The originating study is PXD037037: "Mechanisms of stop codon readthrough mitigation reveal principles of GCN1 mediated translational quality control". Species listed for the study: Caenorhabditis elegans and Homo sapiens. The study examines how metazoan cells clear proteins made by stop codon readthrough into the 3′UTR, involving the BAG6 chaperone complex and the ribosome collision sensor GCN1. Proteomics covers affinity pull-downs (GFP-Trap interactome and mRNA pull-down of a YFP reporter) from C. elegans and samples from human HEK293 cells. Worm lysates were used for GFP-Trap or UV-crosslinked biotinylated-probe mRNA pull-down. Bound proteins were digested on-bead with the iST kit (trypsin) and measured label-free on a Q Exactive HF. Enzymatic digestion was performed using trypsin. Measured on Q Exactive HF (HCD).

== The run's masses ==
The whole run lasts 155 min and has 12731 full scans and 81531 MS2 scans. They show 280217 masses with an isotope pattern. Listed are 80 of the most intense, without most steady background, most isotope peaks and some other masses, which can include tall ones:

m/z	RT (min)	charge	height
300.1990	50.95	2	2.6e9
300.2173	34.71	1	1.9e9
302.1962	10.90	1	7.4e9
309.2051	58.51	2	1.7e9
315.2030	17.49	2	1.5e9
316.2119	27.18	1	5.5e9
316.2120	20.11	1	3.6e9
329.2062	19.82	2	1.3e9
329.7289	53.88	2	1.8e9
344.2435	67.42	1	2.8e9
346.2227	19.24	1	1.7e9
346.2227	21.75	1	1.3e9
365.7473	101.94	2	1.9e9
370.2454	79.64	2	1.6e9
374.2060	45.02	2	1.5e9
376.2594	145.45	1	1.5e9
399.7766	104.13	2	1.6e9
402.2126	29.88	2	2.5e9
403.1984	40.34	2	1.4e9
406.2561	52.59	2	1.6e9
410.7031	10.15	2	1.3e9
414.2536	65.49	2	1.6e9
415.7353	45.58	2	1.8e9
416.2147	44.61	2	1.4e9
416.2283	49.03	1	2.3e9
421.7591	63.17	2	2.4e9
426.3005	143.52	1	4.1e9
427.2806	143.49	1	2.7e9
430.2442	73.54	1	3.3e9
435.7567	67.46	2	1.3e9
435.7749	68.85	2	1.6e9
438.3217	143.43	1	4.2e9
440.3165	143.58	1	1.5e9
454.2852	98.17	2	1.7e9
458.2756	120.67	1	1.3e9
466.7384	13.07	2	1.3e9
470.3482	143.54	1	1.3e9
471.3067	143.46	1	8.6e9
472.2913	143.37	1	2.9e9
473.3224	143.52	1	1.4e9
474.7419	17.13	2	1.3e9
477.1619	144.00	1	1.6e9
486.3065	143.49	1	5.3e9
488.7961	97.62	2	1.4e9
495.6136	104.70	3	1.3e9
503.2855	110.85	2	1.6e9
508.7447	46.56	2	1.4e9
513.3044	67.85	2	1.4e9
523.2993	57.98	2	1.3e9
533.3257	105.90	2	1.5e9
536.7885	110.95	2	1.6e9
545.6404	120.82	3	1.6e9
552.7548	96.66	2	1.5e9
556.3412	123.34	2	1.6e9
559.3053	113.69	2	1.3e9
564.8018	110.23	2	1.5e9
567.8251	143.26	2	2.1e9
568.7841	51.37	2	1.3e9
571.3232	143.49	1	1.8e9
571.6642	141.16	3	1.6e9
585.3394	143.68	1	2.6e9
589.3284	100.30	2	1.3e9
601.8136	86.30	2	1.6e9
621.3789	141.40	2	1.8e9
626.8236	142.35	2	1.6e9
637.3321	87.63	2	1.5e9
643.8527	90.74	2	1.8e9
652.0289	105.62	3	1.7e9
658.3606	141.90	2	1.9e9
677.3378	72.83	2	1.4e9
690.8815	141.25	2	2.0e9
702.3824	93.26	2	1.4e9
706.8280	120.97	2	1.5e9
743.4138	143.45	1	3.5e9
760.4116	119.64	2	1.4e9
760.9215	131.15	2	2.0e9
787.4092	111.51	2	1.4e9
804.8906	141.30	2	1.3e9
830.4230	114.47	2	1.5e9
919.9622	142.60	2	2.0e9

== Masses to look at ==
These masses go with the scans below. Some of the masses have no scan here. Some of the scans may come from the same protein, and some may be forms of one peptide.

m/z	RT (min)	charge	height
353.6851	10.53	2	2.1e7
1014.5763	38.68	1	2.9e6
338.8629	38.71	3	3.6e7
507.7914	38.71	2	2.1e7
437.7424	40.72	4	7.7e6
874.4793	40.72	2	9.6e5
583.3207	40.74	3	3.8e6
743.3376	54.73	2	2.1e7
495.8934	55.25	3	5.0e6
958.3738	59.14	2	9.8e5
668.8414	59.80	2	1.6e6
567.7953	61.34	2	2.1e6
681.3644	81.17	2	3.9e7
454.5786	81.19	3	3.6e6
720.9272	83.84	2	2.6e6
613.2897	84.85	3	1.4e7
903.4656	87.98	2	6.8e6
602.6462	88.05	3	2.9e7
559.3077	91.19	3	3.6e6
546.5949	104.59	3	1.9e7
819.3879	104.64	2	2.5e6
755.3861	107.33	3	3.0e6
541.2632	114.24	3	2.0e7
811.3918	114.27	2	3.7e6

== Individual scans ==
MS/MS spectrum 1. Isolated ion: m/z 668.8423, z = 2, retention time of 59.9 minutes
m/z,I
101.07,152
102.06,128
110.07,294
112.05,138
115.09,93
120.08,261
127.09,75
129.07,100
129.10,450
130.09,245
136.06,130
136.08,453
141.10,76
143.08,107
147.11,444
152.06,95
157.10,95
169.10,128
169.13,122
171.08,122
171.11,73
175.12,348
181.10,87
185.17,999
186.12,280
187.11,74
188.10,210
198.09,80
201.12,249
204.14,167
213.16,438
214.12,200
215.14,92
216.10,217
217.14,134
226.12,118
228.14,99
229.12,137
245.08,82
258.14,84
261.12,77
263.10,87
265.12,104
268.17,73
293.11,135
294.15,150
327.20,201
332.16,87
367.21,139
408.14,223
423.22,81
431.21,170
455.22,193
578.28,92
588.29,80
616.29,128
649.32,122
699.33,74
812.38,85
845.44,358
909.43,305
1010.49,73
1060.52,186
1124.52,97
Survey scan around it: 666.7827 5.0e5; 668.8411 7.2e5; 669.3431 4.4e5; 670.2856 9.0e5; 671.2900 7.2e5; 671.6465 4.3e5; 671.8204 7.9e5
Peak assignments:
  147.11 y1 +K
  294.15 y2 +M[Oxidation]
  431.21 y3 +H
  578.28 y4 +F
  649.32 y5 +A
  812.38 y6 +Y
  909.43 y7 +P
  455.22 y7²⁺
  1124.52 y9 +NT
  213.16 b2 +IV
  327.20 b3 +N
  129.10 y1-H2O
  130.09 y1-NH3
  367.21 y3-CH4SO
  845.44 y7-CH4SO
  423.22 y7-CH4SO²⁺
  1060.52 y9-CH4SO
  185.17 a2
  186.12 VN-CO internal
  188.10 NT-CO internal
  198.09 NT-H2O internal
  214.12 VN internal
  216.10 NT internal
  261.12 PY internal
  332.16 PYA internal
  616.29 PYAFH internal
  110.07 imm H
  120.08 imm F
  136.08 imm Y
Rank 1: IVNTPYAFHM[Oxidation]K - confident
Protein: Transmembrane 9 superfamily member (CELE_ZK858.6, B3WFW5)

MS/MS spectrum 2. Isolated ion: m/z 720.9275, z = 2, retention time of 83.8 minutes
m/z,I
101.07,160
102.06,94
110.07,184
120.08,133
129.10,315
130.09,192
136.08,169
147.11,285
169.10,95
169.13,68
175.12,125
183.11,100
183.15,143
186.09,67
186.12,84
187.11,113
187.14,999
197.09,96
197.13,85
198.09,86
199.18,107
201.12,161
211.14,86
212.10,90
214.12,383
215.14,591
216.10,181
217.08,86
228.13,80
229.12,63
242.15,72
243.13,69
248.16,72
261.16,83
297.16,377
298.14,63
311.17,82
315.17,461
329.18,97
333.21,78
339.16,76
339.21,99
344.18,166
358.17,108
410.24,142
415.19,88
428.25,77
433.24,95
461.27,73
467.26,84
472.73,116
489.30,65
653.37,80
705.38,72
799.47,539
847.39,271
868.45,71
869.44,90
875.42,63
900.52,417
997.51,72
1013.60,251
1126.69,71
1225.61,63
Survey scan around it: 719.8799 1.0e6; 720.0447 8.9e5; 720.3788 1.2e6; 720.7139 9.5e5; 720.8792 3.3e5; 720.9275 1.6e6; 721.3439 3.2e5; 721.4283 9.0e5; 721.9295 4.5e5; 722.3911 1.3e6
Peak assignments:
  147.11 y1 +K
  333.21 y2 +K[Carboxymethyl]
  461.27 y3 +Q
  799.47 y6 +PLQ
  900.52 y7 +T
  1013.60 y8 +I
  1126.69 y9 +L
  214.12 b2 +VN
  315.17 b3 +T
  428.25 b4 +L
  129.10 y1-H2O
  130.09 y1-NH3
  197.09 b2-NH3
  297.16 b3-H2O
  298.14 b3-NH3
  410.24 b4-H2O
  186.12 a2
  311.17 NTL-H2O internal
  329.18 NTL internal
  339.21 PLQ internal
  467.26 PLQQ internal
  101.07 imm Q
Rank 1: VNTLITPLQQK[Carboxymethyl]K - leaning
Protein: Large ribosomal subunit protein uL23B (rpl-23A.2, Q20647) (or a close relative), if the peptide is right

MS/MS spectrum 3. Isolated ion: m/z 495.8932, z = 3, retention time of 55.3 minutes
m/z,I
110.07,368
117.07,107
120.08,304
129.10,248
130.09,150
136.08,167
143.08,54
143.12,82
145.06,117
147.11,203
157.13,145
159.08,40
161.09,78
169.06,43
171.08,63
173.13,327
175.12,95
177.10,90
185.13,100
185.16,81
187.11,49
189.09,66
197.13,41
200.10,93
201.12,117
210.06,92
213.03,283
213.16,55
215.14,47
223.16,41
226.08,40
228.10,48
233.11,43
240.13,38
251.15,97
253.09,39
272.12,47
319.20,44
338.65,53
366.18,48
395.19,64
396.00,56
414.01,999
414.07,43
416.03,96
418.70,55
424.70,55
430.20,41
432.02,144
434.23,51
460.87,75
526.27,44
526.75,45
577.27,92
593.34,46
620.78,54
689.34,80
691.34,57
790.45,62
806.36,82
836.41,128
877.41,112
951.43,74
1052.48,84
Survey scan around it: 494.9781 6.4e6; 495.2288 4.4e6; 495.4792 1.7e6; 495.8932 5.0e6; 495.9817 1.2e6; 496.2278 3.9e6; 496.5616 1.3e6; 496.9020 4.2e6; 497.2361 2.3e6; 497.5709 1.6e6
Peak assignments:
  233.11 y2 +DV
  526.27 y4 +RH
  689.34 y5 +Y
  836.41 y6 +F
  418.70 y6²⁺
  951.43 y7 +D
  1052.48 y8 +T
  526.75 y8²⁺
  577.27 y9²⁺ +T
  620.78 y10²⁺ +S
  145.06 b2 +SG
  228.10 b3-H2O
  117.07 a2
  110.07 imm H
  120.08 imm F
  136.08 imm Y
Rank 1: SGTSTTDFYRHDV - confident
Protein: Up-regulated in Daf-2 domain-containing protein (pud-2.1, G5EBF3)

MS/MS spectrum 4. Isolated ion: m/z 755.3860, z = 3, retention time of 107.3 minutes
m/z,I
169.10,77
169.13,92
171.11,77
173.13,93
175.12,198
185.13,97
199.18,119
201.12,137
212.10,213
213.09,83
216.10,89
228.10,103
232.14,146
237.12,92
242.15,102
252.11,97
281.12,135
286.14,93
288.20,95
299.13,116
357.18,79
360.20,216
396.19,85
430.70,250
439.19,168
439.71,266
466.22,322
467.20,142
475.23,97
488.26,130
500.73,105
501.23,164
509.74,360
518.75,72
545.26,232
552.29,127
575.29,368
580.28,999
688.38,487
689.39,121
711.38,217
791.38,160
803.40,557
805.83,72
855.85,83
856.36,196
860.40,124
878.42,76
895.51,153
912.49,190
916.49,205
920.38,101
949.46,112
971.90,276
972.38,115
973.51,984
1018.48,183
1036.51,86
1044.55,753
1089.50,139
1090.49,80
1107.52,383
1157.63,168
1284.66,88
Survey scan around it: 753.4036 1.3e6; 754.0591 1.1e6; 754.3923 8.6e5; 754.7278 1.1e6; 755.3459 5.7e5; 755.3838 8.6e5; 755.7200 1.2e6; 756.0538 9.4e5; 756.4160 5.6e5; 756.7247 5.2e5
Peak assignments:
  175.12 y1 +R
  232.14 y2 +G
  360.20 y4 +GA
  488.26 y5 +Q
  575.29 y6 +S
  688.38 y7 +L
  803.40 y8 +D
  916.49 y9 +I
  973.51 y10 +G
  1044.55 y11 +A
  1157.63 y12 +I
  252.11 b2 +HN
  467.20 b4 +TN
  580.28 b5 +L
  791.38 b7 +PN
  396.19 b7²⁺
  878.42 b8 +S
  439.71 b8²⁺
  949.46 b9 +A
  475.23 b9²⁺
  518.75 b10²⁺ +S
  1107.52 b11 +A
  860.40 b8-H2O
  430.70 b8-H2O²⁺
  466.22 b9-H2O²⁺
  1018.48 b10-H2O
  509.74 b10-H2O²⁺
  1089.50 b11-H2O
  1090.49 b11-NH3
  545.26 b11-H2O²⁺
  1036.51 b22-H2O²⁺
  552.29 a5
  171.11 GI internal
  173.13 LS-CO internal
  185.13 AI internal
  201.12 LS internal
  212.10 PN internal
  216.10 NT internal
  242.15 IAG internal
  281.12 PNS-H2O internal
  286.14 GID internal
  299.13 PNS internal
  357.18 AGID internal
Rank 1: HNTNLPNSASAIAGIDLSQGAGR - confident
Protein: Splicing factor U2AF 65 kDa subunit (uaf-1, P90978)

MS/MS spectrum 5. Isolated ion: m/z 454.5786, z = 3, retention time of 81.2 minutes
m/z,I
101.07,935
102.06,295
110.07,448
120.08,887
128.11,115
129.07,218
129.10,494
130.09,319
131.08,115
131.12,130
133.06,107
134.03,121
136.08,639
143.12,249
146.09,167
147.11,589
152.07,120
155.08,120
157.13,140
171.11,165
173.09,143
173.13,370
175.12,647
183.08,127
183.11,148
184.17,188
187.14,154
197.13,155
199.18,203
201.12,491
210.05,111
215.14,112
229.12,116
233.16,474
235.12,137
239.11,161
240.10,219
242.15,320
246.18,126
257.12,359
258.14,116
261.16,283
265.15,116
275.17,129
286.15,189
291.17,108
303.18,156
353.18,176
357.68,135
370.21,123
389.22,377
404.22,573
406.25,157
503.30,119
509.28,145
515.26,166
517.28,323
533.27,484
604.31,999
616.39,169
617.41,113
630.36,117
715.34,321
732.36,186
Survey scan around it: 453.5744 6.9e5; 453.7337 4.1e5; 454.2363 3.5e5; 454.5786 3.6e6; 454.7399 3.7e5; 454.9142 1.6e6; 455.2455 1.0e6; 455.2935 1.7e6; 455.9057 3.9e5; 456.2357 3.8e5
Peak assignments:
  175.12 y1 +R
  303.18 y2 +Q
  404.22 y3 +T
  533.27 y4 +E
  604.31 y5 +A
  732.36 y6 +Q
  261.16 b2 +FL
  389.22 b3 +Q
  517.28 b4 +Q
  630.36 b5 +L
  286.15 y2-NH3
  515.26 y4-H2O
  715.34 y6-NH3
  357.68 y6-H2O²⁺
  233.16 a2
  370.21 LQQ internal
  101.07 imm Q
  102.06 imm E
  120.08 imm F
Rank 1: FLQQLQAETQR - confident
Protein: Mitochondrial import inner membrane translocase subunit Tim8 (ddp-1, Q9N408)

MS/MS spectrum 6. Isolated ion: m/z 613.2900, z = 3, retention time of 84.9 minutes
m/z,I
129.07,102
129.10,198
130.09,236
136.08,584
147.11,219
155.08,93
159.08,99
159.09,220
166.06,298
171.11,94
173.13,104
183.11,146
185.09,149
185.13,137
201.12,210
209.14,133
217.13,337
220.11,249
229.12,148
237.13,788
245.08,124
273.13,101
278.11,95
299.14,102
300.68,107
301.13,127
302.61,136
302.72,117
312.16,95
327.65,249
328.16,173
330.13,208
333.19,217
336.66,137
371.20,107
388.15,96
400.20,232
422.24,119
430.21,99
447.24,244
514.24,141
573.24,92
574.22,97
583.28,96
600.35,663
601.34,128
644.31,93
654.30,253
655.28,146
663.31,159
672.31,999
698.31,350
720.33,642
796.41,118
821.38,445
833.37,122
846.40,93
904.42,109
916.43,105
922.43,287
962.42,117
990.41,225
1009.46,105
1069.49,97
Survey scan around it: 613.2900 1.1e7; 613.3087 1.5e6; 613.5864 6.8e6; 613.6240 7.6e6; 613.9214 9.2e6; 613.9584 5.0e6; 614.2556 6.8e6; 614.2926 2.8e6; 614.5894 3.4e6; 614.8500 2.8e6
Peak assignments:
  147.11 y1 +K
  333.19 y2 +W
  447.24 y3 +N
  663.31 y5 +TD
  720.33 y6 +G
  821.38 y7 +T
  922.43 y8 +T
  1069.49 y9 +F
  237.13 b2 +VH
  400.20 b3 +Y
  514.24 b4 +N
  672.31 b6 +TG
  336.66 b6²⁺
  916.43 b8 +PF
  129.10 y1-H2O
  130.09 y1-NH3
  430.21 y3-NH3
  904.42 y8-H2O
  299.14 b5-H2O²⁺
  654.30 b6-H2O
  655.28 b6-NH3
  327.65 b6-H2O²⁺
  209.14 a2
  644.31 a6
  155.08 GP internal
  159.08 TG internal
  273.13 HY-CO internal
  278.11 YN internal
  301.13 HY internal
  136.08 imm Y
  159.09 imm W
Rank 1: VHYNTGPFTTGTDNWK - confident
Protein: Up-regulated in Daf-2 domain-containing protein (pud-2.1, G5EBF3)

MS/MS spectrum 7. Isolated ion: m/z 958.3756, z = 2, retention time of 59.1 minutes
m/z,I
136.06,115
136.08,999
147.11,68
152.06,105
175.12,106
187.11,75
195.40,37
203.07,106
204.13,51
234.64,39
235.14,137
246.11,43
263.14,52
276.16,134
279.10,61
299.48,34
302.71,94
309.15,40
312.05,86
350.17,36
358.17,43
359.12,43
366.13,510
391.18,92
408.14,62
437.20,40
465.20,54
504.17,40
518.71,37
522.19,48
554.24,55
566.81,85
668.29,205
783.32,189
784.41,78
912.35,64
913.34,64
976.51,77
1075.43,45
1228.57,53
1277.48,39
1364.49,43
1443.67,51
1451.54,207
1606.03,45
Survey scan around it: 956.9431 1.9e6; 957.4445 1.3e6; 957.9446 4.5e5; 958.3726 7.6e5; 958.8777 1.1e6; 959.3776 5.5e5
Peak assignments: none made
Rank 1: unidentified

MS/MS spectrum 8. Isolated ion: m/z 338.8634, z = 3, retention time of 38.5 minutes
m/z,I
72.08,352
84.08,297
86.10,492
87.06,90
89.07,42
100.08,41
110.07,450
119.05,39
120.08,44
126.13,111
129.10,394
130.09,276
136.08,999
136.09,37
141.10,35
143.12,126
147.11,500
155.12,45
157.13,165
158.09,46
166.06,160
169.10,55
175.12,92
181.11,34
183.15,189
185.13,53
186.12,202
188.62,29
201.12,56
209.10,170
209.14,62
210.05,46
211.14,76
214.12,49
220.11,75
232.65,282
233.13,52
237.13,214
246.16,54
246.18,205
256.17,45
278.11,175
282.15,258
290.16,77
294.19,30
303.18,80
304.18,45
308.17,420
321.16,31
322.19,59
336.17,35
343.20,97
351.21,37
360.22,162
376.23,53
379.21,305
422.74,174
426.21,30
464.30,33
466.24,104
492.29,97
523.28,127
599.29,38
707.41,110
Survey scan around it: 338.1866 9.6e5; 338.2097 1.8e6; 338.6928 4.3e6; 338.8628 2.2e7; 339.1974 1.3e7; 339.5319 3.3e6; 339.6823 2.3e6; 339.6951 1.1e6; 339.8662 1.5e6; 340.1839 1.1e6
Peak assignments:
  147.11 y1 +K
  246.18 y2 +V
  360.22 y3 +N
  523.28 y4 +Y
  707.41 y6 +AL
  422.74 y7²⁺ +H
  308.17 b3 +AVH
  379.21 b4 +A
  492.29 b5 +L
  129.10 y1-H2O
  130.09 y1-NH3
  343.20 y3-NH3
  290.16 b3-H2O
  143.12 a2
  351.21 a4
  157.13 AL-CO internal
  181.11 HA-CO internal
  185.13 AL internal
  186.12 NV-CO internal
  209.10 HA internal
  209.14 VH-CO internal
  214.12 NV internal
  237.13 VH internal
  278.11 YN internal
  322.19 HAL internal
  72.08 imm V
  84.08 imm K-NH3
  86.10 imm L/I
  87.06 imm N
  110.07 imm H
  136.08 imm Y
Rank 1: AVHALYNVK - confident
Protein: Large ribosomal subunit protein uL23B (rpl-23A.2, Q20647)

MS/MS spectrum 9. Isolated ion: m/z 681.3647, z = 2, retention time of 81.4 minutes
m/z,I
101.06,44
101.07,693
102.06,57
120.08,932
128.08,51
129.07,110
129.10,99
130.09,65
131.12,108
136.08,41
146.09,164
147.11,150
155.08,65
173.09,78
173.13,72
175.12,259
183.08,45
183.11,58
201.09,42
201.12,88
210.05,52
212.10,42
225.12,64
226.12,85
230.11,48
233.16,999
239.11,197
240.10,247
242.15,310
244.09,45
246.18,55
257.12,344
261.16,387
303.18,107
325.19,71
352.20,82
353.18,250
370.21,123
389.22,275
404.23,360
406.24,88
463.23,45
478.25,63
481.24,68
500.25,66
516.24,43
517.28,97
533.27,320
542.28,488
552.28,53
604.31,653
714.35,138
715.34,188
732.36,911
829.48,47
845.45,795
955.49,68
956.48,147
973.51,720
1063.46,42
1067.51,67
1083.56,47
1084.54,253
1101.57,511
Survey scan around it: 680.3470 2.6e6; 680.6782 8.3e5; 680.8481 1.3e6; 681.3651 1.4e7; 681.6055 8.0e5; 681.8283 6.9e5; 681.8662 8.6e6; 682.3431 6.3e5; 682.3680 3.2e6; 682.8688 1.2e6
Same neutral mass as scan 5, in a different charge state and at about the same time. Shared peaks include that scan's b3, b4, y1, y2, y3, y4, y5 and y6.
Peak assignments:
  175.12 y1 +R
  303.18 y2 +Q
  404.23 y3 +T
  533.27 y4 +E
  604.31 y5 +A
  732.36 y6 +Q
  845.45 y7 +L
  973.51 y8 +Q
  1101.57 y9 +Q
  261.16 b2 +FL
  389.22 b3 +Q
  517.28 b4 +Q
  516.24 y4-NH3
  714.35 y6-H2O
  715.34 y6-NH3
  955.49 y8-H2O
  956.48 y8-NH3
  478.25 y8-H2O²⁺
  1083.56 y9-H2O
  1084.54 y9-NH3
  542.28 y9-H2O²⁺
  500.25 b4-NH3
  233.16 a2
  173.09 AE-CO internal
  183.08 AE-H2O internal
  201.09 AE internal
  212.10 TQ-H2O internal
  230.11 TQ internal
  242.15 LQ internal
  257.12 QQ internal
  370.21 LQQ internal
  101.07 imm Q
  102.06 imm E
  120.08 imm F
Rank 1: FLQQLQAETQR - confident
Protein: Mitochondrial import inner membrane translocase subunit Tim8 (ddp-1, Q9N408)

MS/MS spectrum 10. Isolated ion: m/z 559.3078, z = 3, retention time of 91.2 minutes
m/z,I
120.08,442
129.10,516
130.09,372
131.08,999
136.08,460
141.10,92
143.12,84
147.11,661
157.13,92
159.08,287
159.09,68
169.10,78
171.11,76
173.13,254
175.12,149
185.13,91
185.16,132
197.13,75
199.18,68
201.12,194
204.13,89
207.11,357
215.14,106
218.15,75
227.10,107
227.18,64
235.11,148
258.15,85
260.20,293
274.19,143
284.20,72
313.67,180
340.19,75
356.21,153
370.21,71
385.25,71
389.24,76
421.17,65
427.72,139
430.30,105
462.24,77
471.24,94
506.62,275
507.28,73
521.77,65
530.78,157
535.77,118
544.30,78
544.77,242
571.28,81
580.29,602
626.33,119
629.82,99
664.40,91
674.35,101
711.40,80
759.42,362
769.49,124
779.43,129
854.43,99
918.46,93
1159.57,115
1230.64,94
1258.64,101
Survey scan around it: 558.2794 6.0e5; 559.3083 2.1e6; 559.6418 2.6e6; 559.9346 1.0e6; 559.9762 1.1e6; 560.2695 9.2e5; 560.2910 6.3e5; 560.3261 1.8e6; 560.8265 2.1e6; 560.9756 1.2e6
Peak assignments:
  147.11 y1 +K
  260.20 y2 +I
  430.30 y4 +AV
  664.40 y6 +SF
  779.43 y7 +D
  759.42 y13²⁺
  506.62 y13³⁺
  159.08 b2 +SA
  129.10 y1-H2O
  130.09 y1-NH3
  580.29 b6-H2O
  131.08 a2
  284.20 AVI internal
  421.17 DSFA internal
  626.33 PARDK[Carboxymethyl] internal
  120.08 imm F
Rank 1: SAPARDK[Carboxymethyl]LDSFAVIK - doubtful
Protein: Large ribosomal subunit protein uL23B (rpl-23A.2, Q20647), if the peptide is right

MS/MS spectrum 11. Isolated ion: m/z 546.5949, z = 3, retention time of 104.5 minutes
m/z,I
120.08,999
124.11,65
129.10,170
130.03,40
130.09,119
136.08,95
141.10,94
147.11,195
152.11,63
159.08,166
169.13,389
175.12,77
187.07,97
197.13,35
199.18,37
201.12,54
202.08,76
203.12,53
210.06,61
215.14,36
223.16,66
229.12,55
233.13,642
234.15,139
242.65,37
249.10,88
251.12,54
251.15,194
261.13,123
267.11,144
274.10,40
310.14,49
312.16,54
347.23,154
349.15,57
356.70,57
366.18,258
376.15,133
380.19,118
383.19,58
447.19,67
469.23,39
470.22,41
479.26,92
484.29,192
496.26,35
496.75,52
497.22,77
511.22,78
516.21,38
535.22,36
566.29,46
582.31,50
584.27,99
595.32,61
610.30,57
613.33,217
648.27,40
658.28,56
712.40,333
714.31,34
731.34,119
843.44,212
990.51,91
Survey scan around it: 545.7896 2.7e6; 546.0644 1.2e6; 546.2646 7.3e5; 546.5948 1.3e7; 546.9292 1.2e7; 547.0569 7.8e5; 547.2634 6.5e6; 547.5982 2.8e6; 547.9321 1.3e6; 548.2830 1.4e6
Peak assignments:
  147.11 y1 +K
  234.15 y2 +S
  347.23 y3 +L
  484.29 y4 +H
  242.65 y4²⁺
  613.33 y5 +E
  712.40 y6 +V
  356.70 y6²⁺
  843.44 y7 +M
  990.51 y8 +F
  261.13 b2 +M[Oxidation]I
  376.15 b3 +D
  447.19 b4 +A
  648.27 b6 +SN
  129.10 y1-H2O
  130.09 y1-NH3
  595.32 y5-H2O
  197.13 b2-CH4SO
  312.16 b3-CH4SO
  383.19 b4-CH4SO
  470.22 b5-CH4SO
  516.21 b5-H2O
  584.27 b6-CH4SO
  731.34 b7-CH4SO
  233.13 a2
  159.08 AS internal
  187.07 DA internal
  201.12 LS internal
  202.08 SN internal
  223.16 HL-CO internal
  229.12 ID internal
  249.10 EH-H2O internal
  251.15 HL internal
  267.11 EH internal
  274.10 DAS internal
  349.15 SNF internal
  366.18 VEH internal
  380.19 EHL internal
  479.26 VEHL internal
  497.22 MVEH internal
  120.08 imm F
Rank 1: M[Oxidation]IDASNFMVEHLSK - confident
Protein: Mitochondrial import inner membrane translocase subunit Tim8 (ddp-1, Q9N408)

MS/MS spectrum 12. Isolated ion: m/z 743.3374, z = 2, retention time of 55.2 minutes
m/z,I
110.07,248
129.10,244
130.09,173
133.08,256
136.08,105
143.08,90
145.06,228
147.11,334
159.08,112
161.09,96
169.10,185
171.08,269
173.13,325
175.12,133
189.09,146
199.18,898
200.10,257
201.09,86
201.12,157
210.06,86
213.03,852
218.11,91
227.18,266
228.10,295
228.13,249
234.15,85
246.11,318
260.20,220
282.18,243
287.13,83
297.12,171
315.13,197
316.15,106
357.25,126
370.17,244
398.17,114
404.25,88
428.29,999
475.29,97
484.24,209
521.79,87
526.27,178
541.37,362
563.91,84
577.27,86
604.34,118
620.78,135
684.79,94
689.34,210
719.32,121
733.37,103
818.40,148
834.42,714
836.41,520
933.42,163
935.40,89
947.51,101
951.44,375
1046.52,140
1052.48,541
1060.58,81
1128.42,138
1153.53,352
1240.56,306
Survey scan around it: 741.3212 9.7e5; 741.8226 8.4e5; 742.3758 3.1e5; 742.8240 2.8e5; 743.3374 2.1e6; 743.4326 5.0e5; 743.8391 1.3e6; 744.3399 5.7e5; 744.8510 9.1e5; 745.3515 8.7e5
Same neutral mass as scan 3, in a different charge state and at about the same time. Shared peaks include scan 3's b2, y4, y5, y6, y7, y8, y9²⁺ and y10²⁺.
Peak assignments:
  370.17 y3 +HDV
  526.27 y4 +R
  689.34 y5 +Y
  836.41 y6 +F
  951.44 y7 +D
  1052.48 y8 +T
  1153.53 y9 +T
  577.27 y9²⁺
  1240.56 y10 +S
  620.78 y10²⁺
  145.06 b2 +SG
  246.11 b3 +T
  684.79 b12²⁺
  818.40 y6-H2O
  933.42 y7-H2O
  228.10 b3-H2O
  315.13 b4-H2O
  218.11 a3
  110.07 imm H
  136.08 imm Y
Rank 1: SGTSTTDFYRHDV - confident
Protein: Up-regulated in Daf-2 domain-containing protein (pud-2.1, G5EBF3)

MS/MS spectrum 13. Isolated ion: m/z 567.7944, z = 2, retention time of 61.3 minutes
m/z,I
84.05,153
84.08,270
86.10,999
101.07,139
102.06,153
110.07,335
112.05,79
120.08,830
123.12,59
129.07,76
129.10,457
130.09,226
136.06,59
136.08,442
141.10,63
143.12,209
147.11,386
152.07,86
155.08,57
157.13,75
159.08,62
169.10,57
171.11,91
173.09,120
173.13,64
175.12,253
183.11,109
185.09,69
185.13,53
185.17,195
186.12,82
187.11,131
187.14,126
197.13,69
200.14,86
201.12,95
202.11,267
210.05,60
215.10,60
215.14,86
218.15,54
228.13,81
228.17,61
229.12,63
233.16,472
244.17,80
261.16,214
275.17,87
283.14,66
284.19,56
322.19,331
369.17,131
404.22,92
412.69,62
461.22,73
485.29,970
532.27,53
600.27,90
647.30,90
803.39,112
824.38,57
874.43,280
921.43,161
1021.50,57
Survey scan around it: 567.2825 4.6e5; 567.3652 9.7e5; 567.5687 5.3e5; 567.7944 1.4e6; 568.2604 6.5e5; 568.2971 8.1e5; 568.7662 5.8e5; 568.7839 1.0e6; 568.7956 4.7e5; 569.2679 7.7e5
Peak assignments:
  147.11 y1 +K
  218.15 y2 +A
  275.17 y3 +G
  404.22 y4 +E
  532.27 y5 +Q
  647.30 y6 +D
  803.39 y8 +GV
  874.43 y9 +A
  1021.50 y10 +F
  261.16 b2 +LF
  129.10 y1-H2O
  130.09 y1-NH3
  200.14 y2-H2O
  201.12 y2-NH3
  233.16 a2
  228.13 AGV internal
  84.05 imm E-H2O
  84.08 imm K-NH3
  86.10 imm L/I
  101.07 imm Q
  102.06 imm E
  120.08 imm F
Rank 1: LFAGVDQEGAK - confident
Protein: Proteasome subunit alpha type-5 (pas-5, Q95008)

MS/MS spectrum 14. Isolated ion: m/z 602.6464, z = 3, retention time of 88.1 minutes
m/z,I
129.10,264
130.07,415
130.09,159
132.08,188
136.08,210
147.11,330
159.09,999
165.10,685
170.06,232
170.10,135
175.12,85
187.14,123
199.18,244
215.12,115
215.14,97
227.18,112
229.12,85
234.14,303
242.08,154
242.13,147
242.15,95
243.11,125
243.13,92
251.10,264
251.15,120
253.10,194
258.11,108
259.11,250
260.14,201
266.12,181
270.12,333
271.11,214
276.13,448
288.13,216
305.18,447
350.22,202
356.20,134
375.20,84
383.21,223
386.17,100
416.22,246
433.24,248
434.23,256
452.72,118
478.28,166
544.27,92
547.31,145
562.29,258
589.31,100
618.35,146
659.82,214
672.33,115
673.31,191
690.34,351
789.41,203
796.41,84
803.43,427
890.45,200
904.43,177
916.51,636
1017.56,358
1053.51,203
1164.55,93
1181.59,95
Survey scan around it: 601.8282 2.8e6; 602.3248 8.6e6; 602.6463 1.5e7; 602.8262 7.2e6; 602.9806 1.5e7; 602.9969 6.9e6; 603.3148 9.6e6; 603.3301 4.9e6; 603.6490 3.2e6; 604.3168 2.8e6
Peak assignments:
  147.11 y1 +K
  234.14 y2 +S
  305.18 y3 +A
  434.23 y4 +E
  547.31 y5 +L
  618.35 y6 +A
  789.41 y8 +GN
  890.45 y9 +T
  1053.51 y10 +Y
  1181.59 y11 +Q
  659.82 y12²⁺ +H
  276.13 b2 +FQ
  375.20 b3 +V
  129.10 y1-H2O
  130.09 y1-NH3
  416.22 y4-H2O
  1164.55 y11-NH3
  259.11 b2-NH3
  243.11 GNA internal
  350.22 VLH internal
  478.28 QVLH internal
  136.08 imm Y
Rank 1: FQVLHQYTGNALEASK - confident
Protein: Up-regulated in Daf-2 domain-containing protein (pud-2.1, G5EBF3)

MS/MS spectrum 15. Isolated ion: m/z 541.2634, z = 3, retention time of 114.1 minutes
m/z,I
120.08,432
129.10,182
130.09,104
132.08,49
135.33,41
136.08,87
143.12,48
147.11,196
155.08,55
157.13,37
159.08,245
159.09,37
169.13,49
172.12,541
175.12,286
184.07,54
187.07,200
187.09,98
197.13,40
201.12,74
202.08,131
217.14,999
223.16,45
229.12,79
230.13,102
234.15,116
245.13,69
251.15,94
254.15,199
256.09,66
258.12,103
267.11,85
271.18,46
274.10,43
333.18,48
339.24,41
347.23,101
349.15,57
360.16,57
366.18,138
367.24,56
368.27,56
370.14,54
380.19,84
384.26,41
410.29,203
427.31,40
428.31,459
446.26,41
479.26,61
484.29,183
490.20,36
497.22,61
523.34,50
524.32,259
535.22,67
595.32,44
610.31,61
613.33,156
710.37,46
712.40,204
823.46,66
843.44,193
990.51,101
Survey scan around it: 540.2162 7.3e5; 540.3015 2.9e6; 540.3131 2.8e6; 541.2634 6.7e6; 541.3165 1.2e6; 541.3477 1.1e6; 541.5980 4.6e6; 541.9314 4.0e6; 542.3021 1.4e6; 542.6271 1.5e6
Against scan 11, the neutral mass is about 15.99 Da lighter. Shared peaks include that scan's y1, y2, y3, y4, y5, y6, y7 and y8. Moved by the same mass: that scan's b2 to 245.13, b3 to 360.16.
Peak assignments:
  147.11 y1 +K
  234.15 y2 +S
  347.23 y3 +L
  484.29 y4 +H
  613.33 y5 +E
  712.40 y6 +V
  843.44 y7 +M
  990.51 y8 +F
  245.13 b2 +MI
  360.16 b3 +D
  129.10 y1-H2O
  130.09 y1-NH3
  595.32 y5-H2O
  217.14 a2
  256.09 DAS-H2O internal
  274.10 DAS internal
  349.15 SNF internal
  366.18 VEH internal
  380.19 EHL internal
  479.26 VEHL internal
  497.22 MVEH internal
  120.08 imm F
Rank 1: MIDASNFMVEHLSK - confident
Protein: Mitochondrial import inner membrane translocase subunit Tim8 (ddp-1, Q9N408)

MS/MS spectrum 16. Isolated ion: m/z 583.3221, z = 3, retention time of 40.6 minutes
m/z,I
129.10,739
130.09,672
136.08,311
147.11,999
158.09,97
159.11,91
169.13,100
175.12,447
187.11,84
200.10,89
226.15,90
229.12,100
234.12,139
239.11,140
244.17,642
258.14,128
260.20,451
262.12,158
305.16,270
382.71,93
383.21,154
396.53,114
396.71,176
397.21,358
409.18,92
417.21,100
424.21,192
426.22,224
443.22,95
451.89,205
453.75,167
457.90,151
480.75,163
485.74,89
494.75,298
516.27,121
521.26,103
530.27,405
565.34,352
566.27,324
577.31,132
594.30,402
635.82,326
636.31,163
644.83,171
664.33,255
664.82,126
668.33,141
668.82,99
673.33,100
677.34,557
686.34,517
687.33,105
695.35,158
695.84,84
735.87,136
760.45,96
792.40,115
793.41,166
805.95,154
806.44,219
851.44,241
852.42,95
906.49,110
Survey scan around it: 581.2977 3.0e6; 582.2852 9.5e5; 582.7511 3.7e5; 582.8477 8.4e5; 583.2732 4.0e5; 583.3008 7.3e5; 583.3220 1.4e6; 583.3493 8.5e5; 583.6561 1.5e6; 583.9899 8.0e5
Peak assignments:
  147.11 y1 +K
  260.20 y2 +I
  805.95 y14²⁺
  239.11 b2 +HT
  851.44 b7
  426.22 b7²⁺
  494.75 b8²⁺ +H
  530.27 b9²⁺ +A
  594.30 b10²⁺ +Q
  644.83 b11²⁺ +T
  695.35 b12²⁺ +T
  129.10 y1-H2O
  130.09 y1-NH3
  417.21 b7-H2O²⁺
  635.82 b11-H2O²⁺
  636.31 b11-NH3²⁺
  686.34 b12-H2O²⁺
  735.87 b13-H2O²⁺
  200.10 AQ internal
  229.12 VE internal
Rank 1: HTLRVEDHAQTTVIK - confident
Protein: Up-regulated in Daf-2 domain-containing protein (pud-2.1, G5EBF3)

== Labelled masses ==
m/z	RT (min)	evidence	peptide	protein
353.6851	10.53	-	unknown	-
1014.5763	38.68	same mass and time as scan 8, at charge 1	AVHALYNVK	rpl-23A.2
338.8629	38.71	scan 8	AVHALYNVK	rpl-23A.2
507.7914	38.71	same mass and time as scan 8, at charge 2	AVHALYNVK	rpl-23A.2
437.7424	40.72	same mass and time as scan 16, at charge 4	HTLRVEDHAQTTVIK	pud-2.1
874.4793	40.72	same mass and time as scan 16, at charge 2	HTLRVEDHAQTTVIK	pud-2.1
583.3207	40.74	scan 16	HTLRVEDHAQTTVIK	pud-2.1
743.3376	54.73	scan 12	SGTSTTDFYRHDV	pud-2.1
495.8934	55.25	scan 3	SGTSTTDFYRHDV	pud-2.1
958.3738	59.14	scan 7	unknown	-
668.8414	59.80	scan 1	IVNTPYAFHM[Oxidation]K	Transmembrane 9 superfamily member (B3WFW5)
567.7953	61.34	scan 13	LFAGVDQEGAK	pas-5
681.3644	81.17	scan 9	FLQQLQAETQR	ddp-1
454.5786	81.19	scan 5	FLQQLQAETQR	ddp-1
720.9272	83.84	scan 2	VNTLITPLQQK[Carboxymethyl]K (uncertain)	rpl-23A.2 (or a close relative), if the peptide is right
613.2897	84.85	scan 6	VHYNTGPFTTGTDNWK	pud-2.1
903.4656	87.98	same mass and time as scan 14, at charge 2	FQVLHQYTGNALEASK	pud-2.1
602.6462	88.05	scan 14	FQVLHQYTGNALEASK	pud-2.1
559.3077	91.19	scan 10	SAPARDK[Carboxymethyl]LDSFAVIK (only a guess)	rpl-23A.2, if the peptide is right
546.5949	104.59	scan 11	M[Oxidation]IDASNFMVEHLSK	ddp-1
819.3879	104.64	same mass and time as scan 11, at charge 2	M[Oxidation]IDASNFMVEHLSK	ddp-1
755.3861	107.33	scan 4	HNTNLPNSASAIAGIDLSQGAGR	uaf-1
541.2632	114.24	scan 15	MIDASNFMVEHLSK	ddp-1
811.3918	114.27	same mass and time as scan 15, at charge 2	MIDASNFMVEHLSK	ddp-1

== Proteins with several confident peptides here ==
- Scans 3, 6, 12, 14 and 16: 4 peptides of Up-regulated in Daf-2 domain-containing protein (pud-2.1, G5EBF3). These scans cover residues 28-43, 59-74, 116-130 and 142-154 of its 154 residues.
- Scans 5, 9, 11 and 15: 2 peptides of Mitochondrial import inner membrane translocase subunit Tim8 (ddp-1, Q9N408). These scans cover residues 11-21 and 64-77 of its 83 residues.